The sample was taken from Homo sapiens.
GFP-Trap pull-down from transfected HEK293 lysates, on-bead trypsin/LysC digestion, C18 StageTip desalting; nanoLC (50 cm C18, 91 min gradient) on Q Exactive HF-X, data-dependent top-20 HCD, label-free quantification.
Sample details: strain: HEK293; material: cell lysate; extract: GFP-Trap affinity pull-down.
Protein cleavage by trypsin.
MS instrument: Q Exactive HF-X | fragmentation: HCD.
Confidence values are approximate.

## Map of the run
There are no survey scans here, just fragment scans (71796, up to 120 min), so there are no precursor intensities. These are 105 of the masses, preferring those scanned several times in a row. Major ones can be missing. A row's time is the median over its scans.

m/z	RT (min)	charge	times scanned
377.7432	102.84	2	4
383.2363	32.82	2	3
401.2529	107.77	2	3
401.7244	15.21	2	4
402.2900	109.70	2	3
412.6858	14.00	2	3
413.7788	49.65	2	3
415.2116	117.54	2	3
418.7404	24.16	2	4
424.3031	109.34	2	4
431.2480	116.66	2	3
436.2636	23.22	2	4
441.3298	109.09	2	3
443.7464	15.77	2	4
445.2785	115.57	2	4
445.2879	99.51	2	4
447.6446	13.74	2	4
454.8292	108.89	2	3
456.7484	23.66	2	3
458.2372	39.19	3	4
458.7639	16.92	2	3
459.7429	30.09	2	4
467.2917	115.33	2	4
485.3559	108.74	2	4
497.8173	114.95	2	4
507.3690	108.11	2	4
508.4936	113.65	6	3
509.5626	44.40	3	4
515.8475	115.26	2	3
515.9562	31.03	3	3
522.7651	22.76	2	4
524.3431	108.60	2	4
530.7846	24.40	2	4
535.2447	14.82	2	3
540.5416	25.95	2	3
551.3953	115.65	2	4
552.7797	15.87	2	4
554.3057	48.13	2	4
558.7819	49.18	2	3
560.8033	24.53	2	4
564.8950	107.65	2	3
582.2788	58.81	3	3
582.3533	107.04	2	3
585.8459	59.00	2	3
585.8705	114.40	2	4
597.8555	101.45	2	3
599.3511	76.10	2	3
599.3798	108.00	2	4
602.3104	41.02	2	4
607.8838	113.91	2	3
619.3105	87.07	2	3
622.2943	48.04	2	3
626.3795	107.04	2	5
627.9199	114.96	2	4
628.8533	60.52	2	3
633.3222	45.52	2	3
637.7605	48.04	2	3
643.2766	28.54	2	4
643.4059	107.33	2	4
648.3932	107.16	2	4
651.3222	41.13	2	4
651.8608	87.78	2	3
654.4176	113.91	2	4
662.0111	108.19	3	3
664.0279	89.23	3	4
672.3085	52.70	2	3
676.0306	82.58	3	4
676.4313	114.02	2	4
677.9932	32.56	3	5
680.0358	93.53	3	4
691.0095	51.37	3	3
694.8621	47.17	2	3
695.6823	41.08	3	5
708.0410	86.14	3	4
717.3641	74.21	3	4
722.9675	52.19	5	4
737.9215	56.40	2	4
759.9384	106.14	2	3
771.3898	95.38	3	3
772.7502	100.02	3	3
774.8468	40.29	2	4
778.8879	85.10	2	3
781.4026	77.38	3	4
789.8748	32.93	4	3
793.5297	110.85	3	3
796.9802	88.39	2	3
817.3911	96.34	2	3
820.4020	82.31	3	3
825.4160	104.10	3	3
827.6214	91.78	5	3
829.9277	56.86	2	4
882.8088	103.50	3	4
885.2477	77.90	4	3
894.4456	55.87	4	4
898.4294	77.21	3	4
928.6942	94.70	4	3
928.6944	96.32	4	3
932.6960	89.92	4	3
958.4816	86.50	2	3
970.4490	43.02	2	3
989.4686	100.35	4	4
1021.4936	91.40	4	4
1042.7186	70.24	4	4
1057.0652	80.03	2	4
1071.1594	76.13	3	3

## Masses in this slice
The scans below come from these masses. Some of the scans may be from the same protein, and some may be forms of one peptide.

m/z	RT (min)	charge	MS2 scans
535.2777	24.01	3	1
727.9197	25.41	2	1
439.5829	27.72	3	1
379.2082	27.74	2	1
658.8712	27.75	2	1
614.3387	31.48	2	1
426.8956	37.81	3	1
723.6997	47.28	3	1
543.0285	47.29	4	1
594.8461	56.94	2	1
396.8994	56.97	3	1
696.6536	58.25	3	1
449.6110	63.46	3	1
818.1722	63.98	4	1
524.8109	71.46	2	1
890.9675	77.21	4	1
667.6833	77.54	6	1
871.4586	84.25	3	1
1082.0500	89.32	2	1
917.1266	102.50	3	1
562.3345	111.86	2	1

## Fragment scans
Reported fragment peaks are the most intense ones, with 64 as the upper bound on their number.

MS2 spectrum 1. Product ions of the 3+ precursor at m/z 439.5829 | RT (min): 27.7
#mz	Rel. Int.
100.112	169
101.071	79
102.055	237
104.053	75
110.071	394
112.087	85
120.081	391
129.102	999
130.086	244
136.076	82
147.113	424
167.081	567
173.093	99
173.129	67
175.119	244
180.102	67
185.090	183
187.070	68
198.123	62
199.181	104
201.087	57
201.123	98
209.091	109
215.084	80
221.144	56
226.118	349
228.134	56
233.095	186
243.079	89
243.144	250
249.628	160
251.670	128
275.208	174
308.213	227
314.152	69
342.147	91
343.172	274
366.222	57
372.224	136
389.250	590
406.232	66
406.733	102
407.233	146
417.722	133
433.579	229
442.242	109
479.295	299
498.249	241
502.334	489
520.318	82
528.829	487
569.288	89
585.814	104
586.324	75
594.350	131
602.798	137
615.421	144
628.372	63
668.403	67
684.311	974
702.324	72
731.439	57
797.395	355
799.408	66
Fragment matches: 147.113 y1 +K, 275.208 y2 +K, 389.250 y3 +N, 502.334 y4 +I, 251.670 y4++, 615.421 y5 +L, 308.213 y5++, 479.295 y8++ +RAD, 528.829 y9++ +V, 594.350 y10++ +M, 702.324 b6, 585.814 b10++, 129.102 y1-H2O, 130.086 y1-NH3, 372.224 y3-NH3, 520.318 y9-NH3++, 243.079 b2-H2O, 342.147 b3-H2O, 498.249 b4-H2O, 249.628 b4-H2O++, 569.288 b5-H2O, 684.311 b6-H2O, 797.395 b7-H2O, 102.055 a1, 233.095 a2, 433.579 precursor-H2O+++, 187.070 AD internal, 228.134 IN internal, 243.144 NK internal, 343.172 RAD internal, 442.242 VRAD internal, 104.053 imm. M, 112.087 imm. R-NH3
Plausible peptides:
1. EMVRADLINKK (99%)

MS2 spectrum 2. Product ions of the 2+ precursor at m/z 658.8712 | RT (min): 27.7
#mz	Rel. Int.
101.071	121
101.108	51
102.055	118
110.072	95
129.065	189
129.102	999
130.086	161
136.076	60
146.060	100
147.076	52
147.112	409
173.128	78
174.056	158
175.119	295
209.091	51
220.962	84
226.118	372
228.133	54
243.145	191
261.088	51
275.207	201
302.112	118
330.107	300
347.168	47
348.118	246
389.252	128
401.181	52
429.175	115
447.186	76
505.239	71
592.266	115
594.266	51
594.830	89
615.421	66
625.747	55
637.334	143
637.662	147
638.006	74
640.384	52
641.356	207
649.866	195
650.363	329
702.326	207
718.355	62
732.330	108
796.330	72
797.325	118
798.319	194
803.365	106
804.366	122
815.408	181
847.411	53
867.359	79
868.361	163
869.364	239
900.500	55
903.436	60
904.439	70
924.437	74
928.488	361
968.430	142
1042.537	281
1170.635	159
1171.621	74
Same neutral mass as scan 1, at another charge and at about the same time. The peaks in common include that scan's b6, y1, y2, y3 and y5.
Fragment matches: 147.112 y1 +K, 275.207 y2 +K, 389.252 y3 +N, 615.421 y5 +LI, 261.088 b2 +EM, 702.326 b6, 815.408 b7 +L, 928.488 b8 +I, 1042.537 b9 +N, 1170.635 b10 +K, 129.102 y1-H2O, 130.086 y1-NH3, 102.055 a1, 900.500 a8, 649.866 precursor-H2O++, 650.363 precursor-NH3++, 101.108 imm. K
Plausible peptides:
1. EMVRADLINKK (99%)

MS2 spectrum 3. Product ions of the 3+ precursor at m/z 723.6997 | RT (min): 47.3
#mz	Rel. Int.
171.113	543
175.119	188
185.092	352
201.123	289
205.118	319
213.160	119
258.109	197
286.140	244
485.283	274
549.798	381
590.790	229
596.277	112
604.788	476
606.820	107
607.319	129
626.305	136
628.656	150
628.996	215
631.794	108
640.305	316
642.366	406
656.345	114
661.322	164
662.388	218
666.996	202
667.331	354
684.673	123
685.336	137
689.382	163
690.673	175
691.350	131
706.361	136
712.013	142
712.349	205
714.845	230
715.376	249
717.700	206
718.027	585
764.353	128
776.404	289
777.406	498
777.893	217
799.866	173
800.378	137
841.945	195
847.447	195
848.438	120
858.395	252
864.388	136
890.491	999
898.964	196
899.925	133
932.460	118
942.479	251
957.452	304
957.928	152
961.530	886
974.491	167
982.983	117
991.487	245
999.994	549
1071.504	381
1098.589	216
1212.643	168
Fragment matches: 205.118 y2 +SV, 662.388 y6, 777.406 y7 +D, 890.491 y8 +I, 961.530 y9 +A, 1098.589 y10 +H, 549.798 y10++, 1212.643 y11 +N, 606.820 y11++, 777.893 y14++ +NEV, 841.945 y15++ +K, 898.964 y16++ +N, 942.479 y17++ +S, 628.656 y17+++, 999.994 y18++ +D, 666.996 y18+++, 171.113 b2 +GL, 286.140 b3 +D, 858.395 b8, 957.452 b9 +V, 1071.504 b10 +N, 604.788 b11++ +H, 640.305 b12++ +A, 932.460 b17++, 982.983 b18++ +T, 991.487 y18-NH3++, 596.277 b11-NH3++, 631.794 b12-NH3++, 717.700 precursor-H2O+++, 718.027 precursor-NH3+++, 201.123 VT internal, 607.319 y11++ 13C, 628.996 y17+++ 13C, 667.331 y18+++ 13C
Plausible peptides:
1. GLDSNKNEVNHAIDRVTTSV (99%)

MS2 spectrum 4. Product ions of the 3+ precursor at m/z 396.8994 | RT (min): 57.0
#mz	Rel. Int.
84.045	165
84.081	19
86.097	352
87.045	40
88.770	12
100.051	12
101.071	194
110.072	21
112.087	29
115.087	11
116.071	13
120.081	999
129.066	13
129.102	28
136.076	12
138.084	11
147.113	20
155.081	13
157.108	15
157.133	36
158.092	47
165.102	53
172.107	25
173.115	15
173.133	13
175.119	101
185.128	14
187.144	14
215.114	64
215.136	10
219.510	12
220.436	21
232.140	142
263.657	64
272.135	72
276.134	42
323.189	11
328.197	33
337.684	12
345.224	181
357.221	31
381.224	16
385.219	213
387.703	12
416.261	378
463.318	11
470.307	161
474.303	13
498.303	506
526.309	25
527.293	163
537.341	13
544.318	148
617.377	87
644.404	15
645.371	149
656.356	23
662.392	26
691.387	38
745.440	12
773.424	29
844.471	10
Fragment matches: 175.119 y1 +R, 232.140 y2 +G, 345.224 y3 +L, 173.115 y3++, 416.261 y4 +A, 544.318 y5 +Q, 691.387 y6 +F, 272.135 b2 +RD, 385.219 b3 +L, 498.303 b4 +L, 645.371 b5 +F, 323.189 b5++, 773.424 b6 +Q, 844.471 b7 +A, 157.108 y1-H2O, 158.092 y1-NH3, 215.114 y2-NH3, 328.197 y3-NH3, 527.293 y5-NH3, 337.684 y6-NH3++, 357.221 a3, 470.307 a4, 617.377 a5, 745.440 a6, 157.133 AL-CO internal, 185.128 AL internal, 276.134 FQ internal, 84.045 imm. Q-NH3, 86.097 imm. L/I, 101.071 imm. Q, 112.087 imm. R-NH3, 120.081 imm. F
Plausible peptides:
1. RDLLFQALGR (99%)

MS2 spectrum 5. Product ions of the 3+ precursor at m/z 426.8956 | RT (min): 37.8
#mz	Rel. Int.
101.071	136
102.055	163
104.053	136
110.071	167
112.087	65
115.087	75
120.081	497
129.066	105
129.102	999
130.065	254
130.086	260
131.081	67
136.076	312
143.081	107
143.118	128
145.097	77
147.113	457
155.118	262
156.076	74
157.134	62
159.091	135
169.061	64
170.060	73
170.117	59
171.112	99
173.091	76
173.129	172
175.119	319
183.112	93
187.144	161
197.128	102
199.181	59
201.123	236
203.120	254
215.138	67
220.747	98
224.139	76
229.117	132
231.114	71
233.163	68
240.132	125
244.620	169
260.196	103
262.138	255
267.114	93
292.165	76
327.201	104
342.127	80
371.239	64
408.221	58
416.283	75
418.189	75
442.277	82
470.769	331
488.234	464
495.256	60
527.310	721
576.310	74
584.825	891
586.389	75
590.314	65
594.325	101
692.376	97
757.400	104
Fragment matches: 147.113 y1 +K, 262.138 y2 +D, 488.234 y4 +PE, 244.620 y4++, 757.400 y7 +GLV, 590.314 y10++ +MYK, 231.114 b2 +VM, 692.376 b6, 129.102 y1-H2O, 130.086 y1-NH3, 203.120 a2, 342.127 PED internal, 102.055 imm. E, 104.053 imm. M, 136.076 imm. Y
Plausible peptides:
1. VMYKGLVPEDK (99%)

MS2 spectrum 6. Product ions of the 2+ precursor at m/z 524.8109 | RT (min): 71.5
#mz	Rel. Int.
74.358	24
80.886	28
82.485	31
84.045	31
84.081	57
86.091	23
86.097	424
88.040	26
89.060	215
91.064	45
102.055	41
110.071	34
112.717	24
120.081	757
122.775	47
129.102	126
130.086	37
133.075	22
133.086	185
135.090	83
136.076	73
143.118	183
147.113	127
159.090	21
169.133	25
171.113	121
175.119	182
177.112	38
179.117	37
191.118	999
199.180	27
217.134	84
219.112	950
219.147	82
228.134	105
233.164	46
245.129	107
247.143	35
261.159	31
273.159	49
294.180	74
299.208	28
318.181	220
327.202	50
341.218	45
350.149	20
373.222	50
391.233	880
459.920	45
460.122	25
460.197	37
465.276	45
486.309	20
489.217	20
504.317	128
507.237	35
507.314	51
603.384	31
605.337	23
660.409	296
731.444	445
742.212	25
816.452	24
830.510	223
Fragment matches: 147.113 y1 +K, 294.180 y2 +F, 391.233 y3 +P, 504.317 y4 +L, 603.384 y5 +V, 660.409 y6 +G, 731.444 y7 +A, 830.510 y8 +V, 219.112 b2 +AF, 318.181 b3 +V, 129.102 y1-H2O, 130.086 y1-NH3, 373.222 y3-H2O, 486.309 y4-H2O, 191.118 a2, 143.118 VA-CO internal, 171.113 VA internal, 217.134 PF-CO internal, 219.147 FV-CO internal, 228.134 VAG internal, 245.129 PF internal, 247.143 FV internal, 327.202 VAGV internal, 341.218 AGVL internal, 84.081 imm. K-NH3, 86.097 imm. L/I, 120.081 imm. F
Plausible peptides:
1. AFVAGVLPFK (99%)

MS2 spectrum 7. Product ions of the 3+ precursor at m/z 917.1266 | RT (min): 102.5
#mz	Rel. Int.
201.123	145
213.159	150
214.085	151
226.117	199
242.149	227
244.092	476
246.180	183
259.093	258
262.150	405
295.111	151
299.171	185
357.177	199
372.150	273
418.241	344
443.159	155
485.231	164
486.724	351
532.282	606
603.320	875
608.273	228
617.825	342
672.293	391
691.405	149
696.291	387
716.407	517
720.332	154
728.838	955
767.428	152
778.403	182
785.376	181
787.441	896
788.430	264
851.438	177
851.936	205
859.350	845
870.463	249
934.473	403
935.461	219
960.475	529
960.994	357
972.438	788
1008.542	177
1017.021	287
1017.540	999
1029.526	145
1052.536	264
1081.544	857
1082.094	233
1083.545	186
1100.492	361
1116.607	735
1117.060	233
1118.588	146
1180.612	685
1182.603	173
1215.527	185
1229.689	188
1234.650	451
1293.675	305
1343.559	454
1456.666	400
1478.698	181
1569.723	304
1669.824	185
Fragment matches: 262.150 y2 +SR, 418.241 y4 +GV, 532.282 y5 +N, 603.320 y6 +A, 716.407 y7 +L, 787.441 y8 +A, 934.473 y9 +M(ox), 1081.544 y10 +F, 1180.612 y11 +V, 696.291 b7, 859.350 b8 +Y, 972.438 b9 +L, 486.724 b9++, 1100.492 b10 +Q, 1215.527 b11 +D, 608.273 b11++, 672.293 b12++ +Q, 1456.666 b13 +L, 728.838 b13++, 785.376 b14++ +I, 1017.540 y10-CH4SO, 1116.607 y11-CH4SO, 1229.689 y12-CH4SO, 1083.545 y19-NH3++, 720.332 b13-NH3++, 201.123 TV internal, 213.159 IV internal, 242.149 LQ internal, 244.092 QD internal, 295.111 FM(ox) internal, 299.171 LAN internal, 357.177 LQD internal, 372.150 QDQ internal, 485.231 LQDQ internal
Plausible peptides:
1. HGGTVDEYLQDQLIVFM(ox)ALANGVSR (99%)

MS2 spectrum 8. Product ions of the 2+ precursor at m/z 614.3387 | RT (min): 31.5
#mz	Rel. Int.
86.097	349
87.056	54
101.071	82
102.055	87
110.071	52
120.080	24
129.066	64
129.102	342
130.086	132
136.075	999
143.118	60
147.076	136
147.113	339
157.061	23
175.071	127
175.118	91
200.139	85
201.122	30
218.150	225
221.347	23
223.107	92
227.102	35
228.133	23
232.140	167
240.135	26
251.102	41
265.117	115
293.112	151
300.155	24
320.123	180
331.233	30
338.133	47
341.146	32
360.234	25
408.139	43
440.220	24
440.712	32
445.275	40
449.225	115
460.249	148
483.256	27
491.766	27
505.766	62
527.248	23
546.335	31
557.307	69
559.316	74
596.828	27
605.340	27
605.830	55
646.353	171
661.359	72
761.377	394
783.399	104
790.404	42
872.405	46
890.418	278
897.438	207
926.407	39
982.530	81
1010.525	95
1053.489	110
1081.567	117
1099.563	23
Fragment matches: 147.113 y1 +K, 218.150 y2 +A, 331.233 y3 +L, 445.275 y4 +N, 557.307 b5, 783.399 b7 +PE, 897.438 b8 +N, 449.225 b8++, 1010.525 b9 +L, 505.766 b9++, 1081.567 b10 +A, 129.102 y1-H2O, 130.086 y1-NH3, 200.139 y2-H2O, 201.122 y2-NH3, 440.220 b8-H2O++, 440.712 b8-NH3++, 143.118 a2, 982.530 a9, 605.830 precursor-NH3++, 341.146 PEN internal, 86.097 imm. L/I, 87.056 imm. N, 102.055 imm. E
Plausible peptides:
1. GIRETPENLAK (99%)

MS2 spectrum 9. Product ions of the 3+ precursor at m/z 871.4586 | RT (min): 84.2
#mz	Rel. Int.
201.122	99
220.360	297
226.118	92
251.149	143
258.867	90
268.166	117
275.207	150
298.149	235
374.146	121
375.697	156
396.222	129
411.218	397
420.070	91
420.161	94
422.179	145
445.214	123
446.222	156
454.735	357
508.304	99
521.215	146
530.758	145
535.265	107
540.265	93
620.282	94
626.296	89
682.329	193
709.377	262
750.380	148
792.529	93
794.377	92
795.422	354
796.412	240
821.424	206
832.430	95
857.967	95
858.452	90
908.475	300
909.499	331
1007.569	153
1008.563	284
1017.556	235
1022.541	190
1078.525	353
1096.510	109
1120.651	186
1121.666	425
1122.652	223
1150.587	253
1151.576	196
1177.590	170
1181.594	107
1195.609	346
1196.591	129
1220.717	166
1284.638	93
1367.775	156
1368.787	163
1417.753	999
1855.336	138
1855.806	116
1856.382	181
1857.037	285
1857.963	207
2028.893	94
Fragment matches: 422.179 y4, 535.265 y5 +L, 682.329 y6 +F, 795.422 y7 +L, 1022.541 y9 +NL, 1150.587 y10 +Q, 1417.753 y13 +PAV, 709.377 y13++, 1181.594 y23++, 251.149 b2 +HL, 750.380 b7, 375.697 b7++, 821.424 b8 +A, 411.218 b8++, 908.475 b9 +S, 454.735 b9++, 1195.609 b12 +STV, 446.222 b9-NH3++, 1078.525 b11-H2O, 540.265 b11-NH3++, 1177.590 b12-H2O, 201.122 VT internal, 268.166 VPA internal, 396.222 PAVQ internal
Plausible peptides:
1. HLVTGQNASSTVPAVQNLLFLCGSR (90%)
Looks chimeric with: GMGGAFVLVLYDEIKK (2+, m/z 870.47): 275.207 y2, 374.146 b5, 521.215 b6, 620.282 b7, 832.430 b9, 1007.569 y8, 1120.651 y9

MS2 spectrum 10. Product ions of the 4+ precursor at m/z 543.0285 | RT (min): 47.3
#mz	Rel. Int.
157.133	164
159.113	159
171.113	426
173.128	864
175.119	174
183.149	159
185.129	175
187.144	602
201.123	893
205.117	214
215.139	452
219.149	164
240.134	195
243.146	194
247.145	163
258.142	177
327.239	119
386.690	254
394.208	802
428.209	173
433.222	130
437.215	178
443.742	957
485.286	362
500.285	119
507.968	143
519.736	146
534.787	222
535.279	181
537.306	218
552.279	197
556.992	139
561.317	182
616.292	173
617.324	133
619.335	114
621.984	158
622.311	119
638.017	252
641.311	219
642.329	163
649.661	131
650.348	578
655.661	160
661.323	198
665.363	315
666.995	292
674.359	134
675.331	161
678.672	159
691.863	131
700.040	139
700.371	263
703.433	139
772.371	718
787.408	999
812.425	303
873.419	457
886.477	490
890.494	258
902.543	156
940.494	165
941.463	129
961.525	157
Same neutral mass as scan 3, at another charge and at about the same time. Recurring here: scan 3's b2, y2, y8, y9 and y18+++.
Fragment matches: 205.117 y2 +SV, 890.494 y8, 961.525 y9 +A, 666.995 y18+++, 171.113 b2 +GL, 621.984 b17+++, 655.661 b18+++ +T, 873.419 b16-NH3++, 258.142 a3
Plausible peptides:
1. GLDSNKNEVNHAIDRVTTSV (90%)
Looks chimeric with: SLVHDLFQK (2+, m/z 543.80): 201.123 b2, 552.279 b5, 650.348 y5, 665.363 b6, 787.408 y6, 812.425 b7, 886.477 y7

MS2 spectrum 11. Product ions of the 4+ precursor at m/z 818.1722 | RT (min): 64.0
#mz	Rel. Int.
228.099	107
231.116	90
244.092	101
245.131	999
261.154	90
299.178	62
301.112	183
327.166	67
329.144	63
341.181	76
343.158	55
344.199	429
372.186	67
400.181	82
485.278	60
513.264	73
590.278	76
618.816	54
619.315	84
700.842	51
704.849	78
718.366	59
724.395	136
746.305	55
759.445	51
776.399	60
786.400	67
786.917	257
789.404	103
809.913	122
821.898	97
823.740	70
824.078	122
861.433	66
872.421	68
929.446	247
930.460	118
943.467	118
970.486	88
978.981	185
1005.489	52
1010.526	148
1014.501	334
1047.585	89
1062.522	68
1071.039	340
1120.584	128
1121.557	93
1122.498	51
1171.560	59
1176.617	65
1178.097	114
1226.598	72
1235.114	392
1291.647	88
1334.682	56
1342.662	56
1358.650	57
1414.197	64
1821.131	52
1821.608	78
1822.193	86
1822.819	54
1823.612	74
Fragment matches: 261.154 y2 +NK, 590.278 y5 +AEE, 718.366 y6 +K, 789.404 y7 +A, 821.898 y15++, 872.421 y16++ +T, 929.446 y17++ +N, 978.981 y18++ +V, 1014.501 y19++ +A, 1071.039 y20++ +L, 1120.584 y21++ +V, 1178.097 y22++ +D, 1235.114 y23++ +N, 823.740 y23+++, 1291.647 y24++ +I, 861.433 y24+++, 1414.197 y27++ +GST, 245.131 b2 +IM, 344.199 b3 +V, 372.186 y3-H2O, 1005.489 y19-H2O++, 1062.522 y20-NH3++, 1226.598 y23-NH3++, 231.116 MV internal, 244.092 QD internal, 329.144 NDV internal, 341.181 PKD internal, 343.158 IND internal, 824.078 y23+++ 13C
Plausible peptides:
1. IMVVGSTINDVLAVNTPKDAAQQDAKAEENK (99%)

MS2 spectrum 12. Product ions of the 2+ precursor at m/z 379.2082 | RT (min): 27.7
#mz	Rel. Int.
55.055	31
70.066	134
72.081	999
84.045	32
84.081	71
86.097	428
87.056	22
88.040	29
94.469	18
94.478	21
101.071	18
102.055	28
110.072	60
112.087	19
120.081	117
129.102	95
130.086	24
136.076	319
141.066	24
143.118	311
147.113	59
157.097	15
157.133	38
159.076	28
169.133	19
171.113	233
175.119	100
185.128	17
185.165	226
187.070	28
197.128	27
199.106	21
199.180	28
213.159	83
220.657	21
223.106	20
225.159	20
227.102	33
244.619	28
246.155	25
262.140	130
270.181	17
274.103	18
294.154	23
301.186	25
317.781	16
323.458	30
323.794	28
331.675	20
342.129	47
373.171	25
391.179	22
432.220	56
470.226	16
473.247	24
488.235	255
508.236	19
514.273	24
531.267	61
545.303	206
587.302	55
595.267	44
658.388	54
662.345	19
Compared with scan 5, this peptide measures about 521.26 Da lighter. Recurring here: that scan's y1, y2, y4 and y4++. Shifted by that mass: scan 5's b6 to 171.113 (b2 here).
Fragment matches: 147.113 y1 +K, 262.140 y2 +D, 391.179 y3 +E, 488.235 y4 +P, 244.619 y4++, 587.302 y5 +V, 294.154 y5++, 171.113 b2 +GL, 270.181 b3 +V, 129.102 y1-H2O, 130.086 y1-NH3, 373.171 y3-H2O, 470.226 y4-H2O, 143.118 a2, 169.133 VP-CO internal, 185.165 LV-CO internal, 197.128 VP internal, 199.106 PE-CO internal, 213.159 LV internal, 227.102 PE internal, 342.129 PED internal, 70.066 imm. P, 72.081 imm. V, 84.045 imm. E-H2O, 84.081 imm. K-NH3, 86.097 imm. L/I, 88.040 imm. D, 102.055 imm. E
Plausible peptides:
1. GLVPEDK (98%)

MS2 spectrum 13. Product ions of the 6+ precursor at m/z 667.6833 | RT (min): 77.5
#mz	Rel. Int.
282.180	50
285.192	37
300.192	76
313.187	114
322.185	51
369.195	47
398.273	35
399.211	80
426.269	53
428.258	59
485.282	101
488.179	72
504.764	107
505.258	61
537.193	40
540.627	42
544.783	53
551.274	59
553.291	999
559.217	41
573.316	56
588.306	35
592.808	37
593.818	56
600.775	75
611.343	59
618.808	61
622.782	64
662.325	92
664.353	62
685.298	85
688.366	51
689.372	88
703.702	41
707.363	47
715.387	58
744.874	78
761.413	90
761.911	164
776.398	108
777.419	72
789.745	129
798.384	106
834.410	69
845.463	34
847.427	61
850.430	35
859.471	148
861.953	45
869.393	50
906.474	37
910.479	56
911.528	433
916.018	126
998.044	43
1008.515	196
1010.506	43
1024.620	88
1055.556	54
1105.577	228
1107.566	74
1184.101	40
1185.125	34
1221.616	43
Fragment matches: 399.211 y3 +HSR, 685.298 y6 +NGD, 798.384 y7 +I, 1008.515 y9 +PI, 504.764 y9++, 1105.577 y10 +P, 553.291 y10++, 369.195 y10+++, 618.808 y11++ +M, 662.325 y12++ +S, 551.274 b4, 664.353 b5 +I, 906.474 b7 +IE, 761.413 b12++, 859.471 b14++ +PV, 573.316 b14+++, 916.018 b15++ +I, 703.702 b17+++ +YD, 1184.101 b20++ +SNG, 789.745 b20+++, 544.783 y10-NH3++, 282.180 VLS-H2O internal, 300.192 VLS internal, 761.911 b12++ 13C
Plausible peptides:
1. HYLHIIENKPLYPVIYDSNGVVLSMPPIINGDHSR (90%)

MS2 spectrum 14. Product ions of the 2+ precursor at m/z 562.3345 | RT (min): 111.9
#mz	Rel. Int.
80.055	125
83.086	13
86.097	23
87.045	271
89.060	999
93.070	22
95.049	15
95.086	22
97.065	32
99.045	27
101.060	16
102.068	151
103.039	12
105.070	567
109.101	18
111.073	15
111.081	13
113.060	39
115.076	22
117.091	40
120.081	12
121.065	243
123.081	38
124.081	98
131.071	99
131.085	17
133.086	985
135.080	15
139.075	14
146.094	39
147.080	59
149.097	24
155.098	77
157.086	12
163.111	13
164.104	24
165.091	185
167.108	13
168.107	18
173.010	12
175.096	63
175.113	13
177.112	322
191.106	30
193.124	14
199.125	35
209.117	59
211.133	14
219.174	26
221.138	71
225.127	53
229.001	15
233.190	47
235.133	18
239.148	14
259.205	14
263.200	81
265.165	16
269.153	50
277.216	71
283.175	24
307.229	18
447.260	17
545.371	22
Fragment matches: none made
Plausible peptides: no peptide assigned

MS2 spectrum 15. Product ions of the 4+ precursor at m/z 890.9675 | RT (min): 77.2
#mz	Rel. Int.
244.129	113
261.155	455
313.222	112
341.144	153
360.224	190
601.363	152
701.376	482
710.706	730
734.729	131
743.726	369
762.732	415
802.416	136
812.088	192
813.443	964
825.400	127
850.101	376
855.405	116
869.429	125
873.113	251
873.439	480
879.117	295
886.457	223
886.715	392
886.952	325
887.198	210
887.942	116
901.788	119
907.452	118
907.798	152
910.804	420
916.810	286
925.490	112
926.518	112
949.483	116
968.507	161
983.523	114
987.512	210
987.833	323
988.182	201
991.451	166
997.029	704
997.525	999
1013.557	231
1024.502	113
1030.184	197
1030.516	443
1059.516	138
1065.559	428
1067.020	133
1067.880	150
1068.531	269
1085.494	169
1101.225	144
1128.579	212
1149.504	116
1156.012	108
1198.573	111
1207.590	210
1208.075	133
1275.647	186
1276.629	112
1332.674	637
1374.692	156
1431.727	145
Fragment matches: 261.155 y2 +NK, 360.224 y3 +V, 601.363 y5 +QL, 813.443 y7 +PD, 926.518 y8 +L, 1013.557 y9 +S, 1128.579 y10 +D, 1275.647 y11 +F, 1332.674 y12 +G, 1431.727 y13 +V, 968.507 b18++, 997.029 b19++ +G, 1065.559 b20++ +H, 710.706 b20+++, 743.726 b21+++ +V, 762.732 b22+++ +G, 850.101 b24+++ +FD, 879.117 b25+++ +S, 1374.692 b26++ +L, 916.810 b26+++, 987.512 b28+++ +PD, 1030.184 b29+++ +Q, 1067.880 b30+++ +L, 244.129 y2-NH3, 886.457 precursor-H2O++++, 886.715 precursor-NH3++++, 341.144 PDQ internal, 997.525 b19++ 13C, 1030.516 b29+++ 13C
Plausible peptides:
1. (ac)-AVAVGRPSNEELRNLSLSGHVGFDSLPDQLVNK (90%)

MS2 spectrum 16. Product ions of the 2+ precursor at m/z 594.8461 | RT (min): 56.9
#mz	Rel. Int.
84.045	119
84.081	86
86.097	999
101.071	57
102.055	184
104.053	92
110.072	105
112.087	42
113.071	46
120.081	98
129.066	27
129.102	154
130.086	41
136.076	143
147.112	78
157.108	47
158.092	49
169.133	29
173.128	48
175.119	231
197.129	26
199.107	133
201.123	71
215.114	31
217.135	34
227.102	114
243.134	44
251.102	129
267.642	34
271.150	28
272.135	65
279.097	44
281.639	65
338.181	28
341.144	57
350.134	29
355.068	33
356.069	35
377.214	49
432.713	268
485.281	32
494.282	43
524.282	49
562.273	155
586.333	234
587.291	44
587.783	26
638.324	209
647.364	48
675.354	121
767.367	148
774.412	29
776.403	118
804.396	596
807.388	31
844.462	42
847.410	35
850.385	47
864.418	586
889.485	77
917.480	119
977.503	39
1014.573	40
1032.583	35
Same neutral mass as scan 4, in a different charge state and at about the same time. The peaks in common include that scan's b2, b7 and y1.
Fragment matches: 175.119 y1 +R, 1032.583 y9, 272.135 b2 +RD, 844.462 b7, 1014.573 b9 +LG, 157.108 y1-H2O, 158.092 y1-NH3, 215.114 y2-NH3, 586.333 precursor-NH3++, 84.045 imm. Q-NH3, 86.097 imm. L/I, 101.071 imm. Q, 112.087 imm. R-NH3, 120.081 imm. F
Plausible peptides:
1. RDLLFQALGR (90%)
Looks chimeric with: NRYQLEIPENFTTR (3+, m/z 594.30): 271.150 b2, 377.214 y3, 524.282 y4, 562.273 b4, 638.324 y5, 675.354 b5, 767.367 y6, 804.396 b6, 864.418 y7, 917.480 b7, 977.503 y8

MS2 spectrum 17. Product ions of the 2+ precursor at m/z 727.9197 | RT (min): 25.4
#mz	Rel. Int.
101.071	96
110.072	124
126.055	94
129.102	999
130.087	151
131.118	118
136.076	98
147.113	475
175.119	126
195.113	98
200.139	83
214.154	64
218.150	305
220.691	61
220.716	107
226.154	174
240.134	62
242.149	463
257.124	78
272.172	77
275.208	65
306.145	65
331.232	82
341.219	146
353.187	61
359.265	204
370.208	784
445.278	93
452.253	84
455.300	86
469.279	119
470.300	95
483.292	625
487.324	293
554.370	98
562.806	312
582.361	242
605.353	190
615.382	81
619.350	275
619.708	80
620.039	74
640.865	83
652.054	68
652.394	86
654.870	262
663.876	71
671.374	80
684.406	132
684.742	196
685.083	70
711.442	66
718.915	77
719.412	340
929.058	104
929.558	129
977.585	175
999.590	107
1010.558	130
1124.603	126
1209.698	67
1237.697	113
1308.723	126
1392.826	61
Compared with scan 8, this peptide measures about 227.16 Da heavier. Recurring here: that scan's y1, y2, y3 and y4. Shifted by that mass, divided by the ion's charge: scan 8's b7 to 1010.558 (b9 here), b8 to 1124.603 (b10 here), b8++ to 562.806 (b10++ here), b9 to 1237.697 (b11 here), b9++ to 619.350 (b11++ here).
Fragment matches: 147.113 y1 +K, 218.150 y2 +A, 331.232 y3 +L, 445.278 y4 +N, 671.374 y6 +PE, 663.876 y12++, 554.370 b5, 1010.558 b9, 1124.603 b10 +N, 562.806 b10++, 1237.697 b11 +L, 619.350 b11++, 1308.723 b12 +A, 654.870 b12++, 129.102 y1-H2O, 130.087 y1-NH3, 200.139 y2-H2O, 1209.698 a11, 718.915 precursor-H2O++, 719.412 precursor-NH3++
Plausible peptides:
1. KVGIRETPENLAK (99%)

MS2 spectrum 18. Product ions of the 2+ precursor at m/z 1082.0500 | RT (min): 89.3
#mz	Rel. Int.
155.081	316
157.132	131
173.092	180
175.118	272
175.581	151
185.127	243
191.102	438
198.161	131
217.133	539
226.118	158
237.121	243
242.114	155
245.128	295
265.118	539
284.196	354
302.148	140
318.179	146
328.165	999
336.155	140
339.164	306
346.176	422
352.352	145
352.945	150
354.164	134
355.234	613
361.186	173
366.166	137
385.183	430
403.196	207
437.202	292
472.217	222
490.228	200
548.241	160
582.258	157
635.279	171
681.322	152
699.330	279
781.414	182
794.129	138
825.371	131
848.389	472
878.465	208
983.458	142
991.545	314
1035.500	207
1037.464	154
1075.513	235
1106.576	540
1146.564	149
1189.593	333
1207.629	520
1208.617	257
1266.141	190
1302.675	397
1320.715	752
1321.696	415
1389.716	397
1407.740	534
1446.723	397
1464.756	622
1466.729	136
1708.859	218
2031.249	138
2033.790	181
Fragment matches: 191.102 y2 +TA, 354.164 y3 +Y, 699.330 y6 +PFT, 848.389 y16++, 185.127 b2 +AL, 284.196 b3 +V, 355.234 b4 +A, 878.465 b9, 991.545 b10 +L, 1106.576 b11 +D, 1207.629 b12 +T, 1320.715 b13 +L, 1407.740 b14 +S, 1464.756 b15 +G, 781.414 b16++ +P, 1708.859 b17 +F, 173.092 y2-H2O, 336.155 y3-H2O, 437.202 y4-H2O, 681.322 y6-H2O, 825.371 y8-H2O, 1189.593 b12-H2O, 1302.675 b13-H2O, 1389.716 b14-H2O, 1446.723 b15-H2O, 157.132 a2, 155.081 GP internal, 217.133 PF-CO internal, 237.121 TY-CO internal, 242.114 SGP internal, 245.128 PF internal, 265.118 TY internal, 302.148 GPF internal, 328.165 PFT-H2O internal, 346.176 PFT internal, 366.166 TYT internal, 403.196 GPFT internal
Plausible peptides:
1. ALVAIGTHDLDTLSGPFTYTA (99%)

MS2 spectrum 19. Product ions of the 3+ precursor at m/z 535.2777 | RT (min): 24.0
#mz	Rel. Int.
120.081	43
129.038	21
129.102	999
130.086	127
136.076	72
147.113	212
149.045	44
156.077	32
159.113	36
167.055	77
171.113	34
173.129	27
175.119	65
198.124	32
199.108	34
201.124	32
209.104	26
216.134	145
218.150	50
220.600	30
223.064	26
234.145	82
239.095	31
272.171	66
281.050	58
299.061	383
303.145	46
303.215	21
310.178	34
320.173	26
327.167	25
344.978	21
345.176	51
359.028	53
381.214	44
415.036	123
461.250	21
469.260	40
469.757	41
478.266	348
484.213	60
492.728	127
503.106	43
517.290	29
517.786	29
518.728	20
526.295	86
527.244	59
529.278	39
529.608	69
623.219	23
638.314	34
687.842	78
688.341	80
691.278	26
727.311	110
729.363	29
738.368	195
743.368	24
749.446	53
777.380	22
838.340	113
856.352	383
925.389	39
Fragment matches: 147.113 y1 +K, 218.150 y2 +A, 638.314 y11++, 687.842 y12++ +V, 738.368 y13++ +T, 478.266 b8++, 729.363 b13++, 129.102 y1-H2O, 130.086 y1-NH3, 201.124 y2-NH3, 469.260 b8-H2O++, 469.757 b8-NH3++, 529.278 precursor-H2O+++, 529.608 precursor-NH3+++, 688.341 y12++ 13C
Plausible peptides:
1. KTVENLRNDMNAAK (90%)

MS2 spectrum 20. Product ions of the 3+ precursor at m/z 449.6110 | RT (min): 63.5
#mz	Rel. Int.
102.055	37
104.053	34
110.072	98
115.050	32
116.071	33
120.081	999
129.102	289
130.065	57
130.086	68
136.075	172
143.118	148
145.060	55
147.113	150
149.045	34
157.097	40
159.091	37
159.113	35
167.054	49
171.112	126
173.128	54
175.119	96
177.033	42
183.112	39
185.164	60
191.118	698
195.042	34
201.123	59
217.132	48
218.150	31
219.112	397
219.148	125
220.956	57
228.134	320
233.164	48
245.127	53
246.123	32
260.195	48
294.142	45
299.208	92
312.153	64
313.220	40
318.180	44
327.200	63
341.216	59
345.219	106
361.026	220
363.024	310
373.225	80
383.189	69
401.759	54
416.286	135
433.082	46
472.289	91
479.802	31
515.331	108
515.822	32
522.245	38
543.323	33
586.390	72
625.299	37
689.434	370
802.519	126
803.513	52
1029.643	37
Relative to scan 6, this peptide measures about 298.20 Da heavier. Shared peaks include scan 6's b2, b3 and y1. Moved by the same mass: that scan's y3 to 689.434 (y6 here), y4 to 802.519 (y7 here), y7 to 1029.643 (y10 here).
Fragment matches: 147.113 y1 +K, 218.150 y2 +A, 159.113 y3++ +V, 689.434 y6 +PFK, 345.219 y6++, 802.519 y7 +L, 401.759 y7++, 479.802 y9++ +GV, 1029.643 y10 +A, 515.331 y10++, 219.112 b2 +AF, 318.180 b3 +V, 129.102 y1-H2O, 130.086 y1-NH3, 201.123 y2-NH3, 299.208 y3-H2O, 191.118 a2, 143.118 VA-CO internal, 157.097 GV internal, 171.112 VA internal, 217.132 PF-CO internal, 228.134 VAG internal, 245.127 PF internal, 327.200 VAGV internal, 341.216 AGVL internal, 373.225 PFK internal, 472.289 PFKV internal, 120.081 imm. F
Plausible peptides:
1. AFVAGVLPFKVAK (99%)

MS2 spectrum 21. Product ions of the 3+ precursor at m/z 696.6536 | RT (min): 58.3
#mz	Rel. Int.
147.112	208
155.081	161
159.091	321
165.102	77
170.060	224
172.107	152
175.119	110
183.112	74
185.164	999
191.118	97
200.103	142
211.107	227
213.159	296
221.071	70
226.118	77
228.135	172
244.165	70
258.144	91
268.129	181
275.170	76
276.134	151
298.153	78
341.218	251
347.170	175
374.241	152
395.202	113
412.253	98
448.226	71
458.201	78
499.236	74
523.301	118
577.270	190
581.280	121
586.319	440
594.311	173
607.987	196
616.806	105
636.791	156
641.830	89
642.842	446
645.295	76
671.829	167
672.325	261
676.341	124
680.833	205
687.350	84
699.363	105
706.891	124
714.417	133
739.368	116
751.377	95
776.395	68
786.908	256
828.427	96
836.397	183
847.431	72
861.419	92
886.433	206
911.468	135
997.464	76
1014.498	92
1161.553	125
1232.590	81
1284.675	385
Fragment matches: 175.119 y1 +R, 448.226 y3 +SW, 577.270 y4 +E, 676.341 y5 +V, 861.419 y7 +NA, 836.397 y14++, 159.091 imm. W
Plausible peptides:
1. EATDPRPCEVENAVESWR (90%)

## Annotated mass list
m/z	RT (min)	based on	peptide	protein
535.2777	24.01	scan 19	KTVENLRNDMNAAK	LRRC1
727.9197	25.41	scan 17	KVGIRETPENLAK	FARSB
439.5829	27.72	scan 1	EMVRADLINKK	FARSB
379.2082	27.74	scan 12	GLVPEDK	UBFD1
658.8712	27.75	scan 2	EMVRADLINKK	FARSB
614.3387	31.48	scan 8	GIRETPENLAK	FARSB
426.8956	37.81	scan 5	VMYKGLVPEDK	UBFD1
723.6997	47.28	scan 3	GLDSNKNEVNHAIDRVTTSV	LRRC1
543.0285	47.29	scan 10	GLDSNKNEVNHAIDRVTTSV	LRRC1
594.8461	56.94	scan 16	RDLLFQALGR	FARSB
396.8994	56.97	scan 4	RDLLFQALGR	FARSB
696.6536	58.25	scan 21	EATDPRPCEVENAVESWR	CAPZA2
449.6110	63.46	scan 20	AFVAGVLPFKVAK	RTCA
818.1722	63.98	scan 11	IMVVGSTINDVLAVNTPKDAAQQDAKAEENK	UBFD1
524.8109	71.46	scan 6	AFVAGVLPFK	RTCA
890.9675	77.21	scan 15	(ac)-AVAVGRPSNEELRNLSLSGHVGFDSLPDQLVNK	SEPTIN11
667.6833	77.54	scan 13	HYLHIIENKPLYPVIYDSNGVVLSMPPIINGDHSR	FARSB
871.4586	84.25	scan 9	HLVTGQNASSTVPAVQNLLFLCGSR	GATD1
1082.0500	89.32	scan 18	ALVAIGTHDLDTLSGPFTYTA	FARSB
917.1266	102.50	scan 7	HGGTVDEYLQDQLIVFM(ox)ALANGVSR	RTCA
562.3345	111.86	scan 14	not assigned	-

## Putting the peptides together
- Scans 1, 2, 4, 8, 13, 16, 17 and 18: 6 peptides of Phenylalanine--tRNA ligase beta subunit (FARSB, Q9NSD9). These scans cover residues 8-17, 155-175, 209-243 and 307-329 of its 589 residues.
- Scans 3, 10 and 19: 2 peptides of Leucine-rich repeat-containing protein 1 (LRRC1, Q9BTT6). These scans cover residues 491-524 of its 524 residues.
- Scans 5, 11 and 12: 3 peptides of Ubiquitin domain-containing protein UBFD1 (UBFD1, O14562). These scans cover residues 127-137 and 150-180 of its 309 residues.
- Scans 6, 7 and 20: 3 peptides of RNA 3'-terminal phosphate cyclase (RTCA, O00442). These scans cover residues 196-208 and 287-311 of its 366 residues.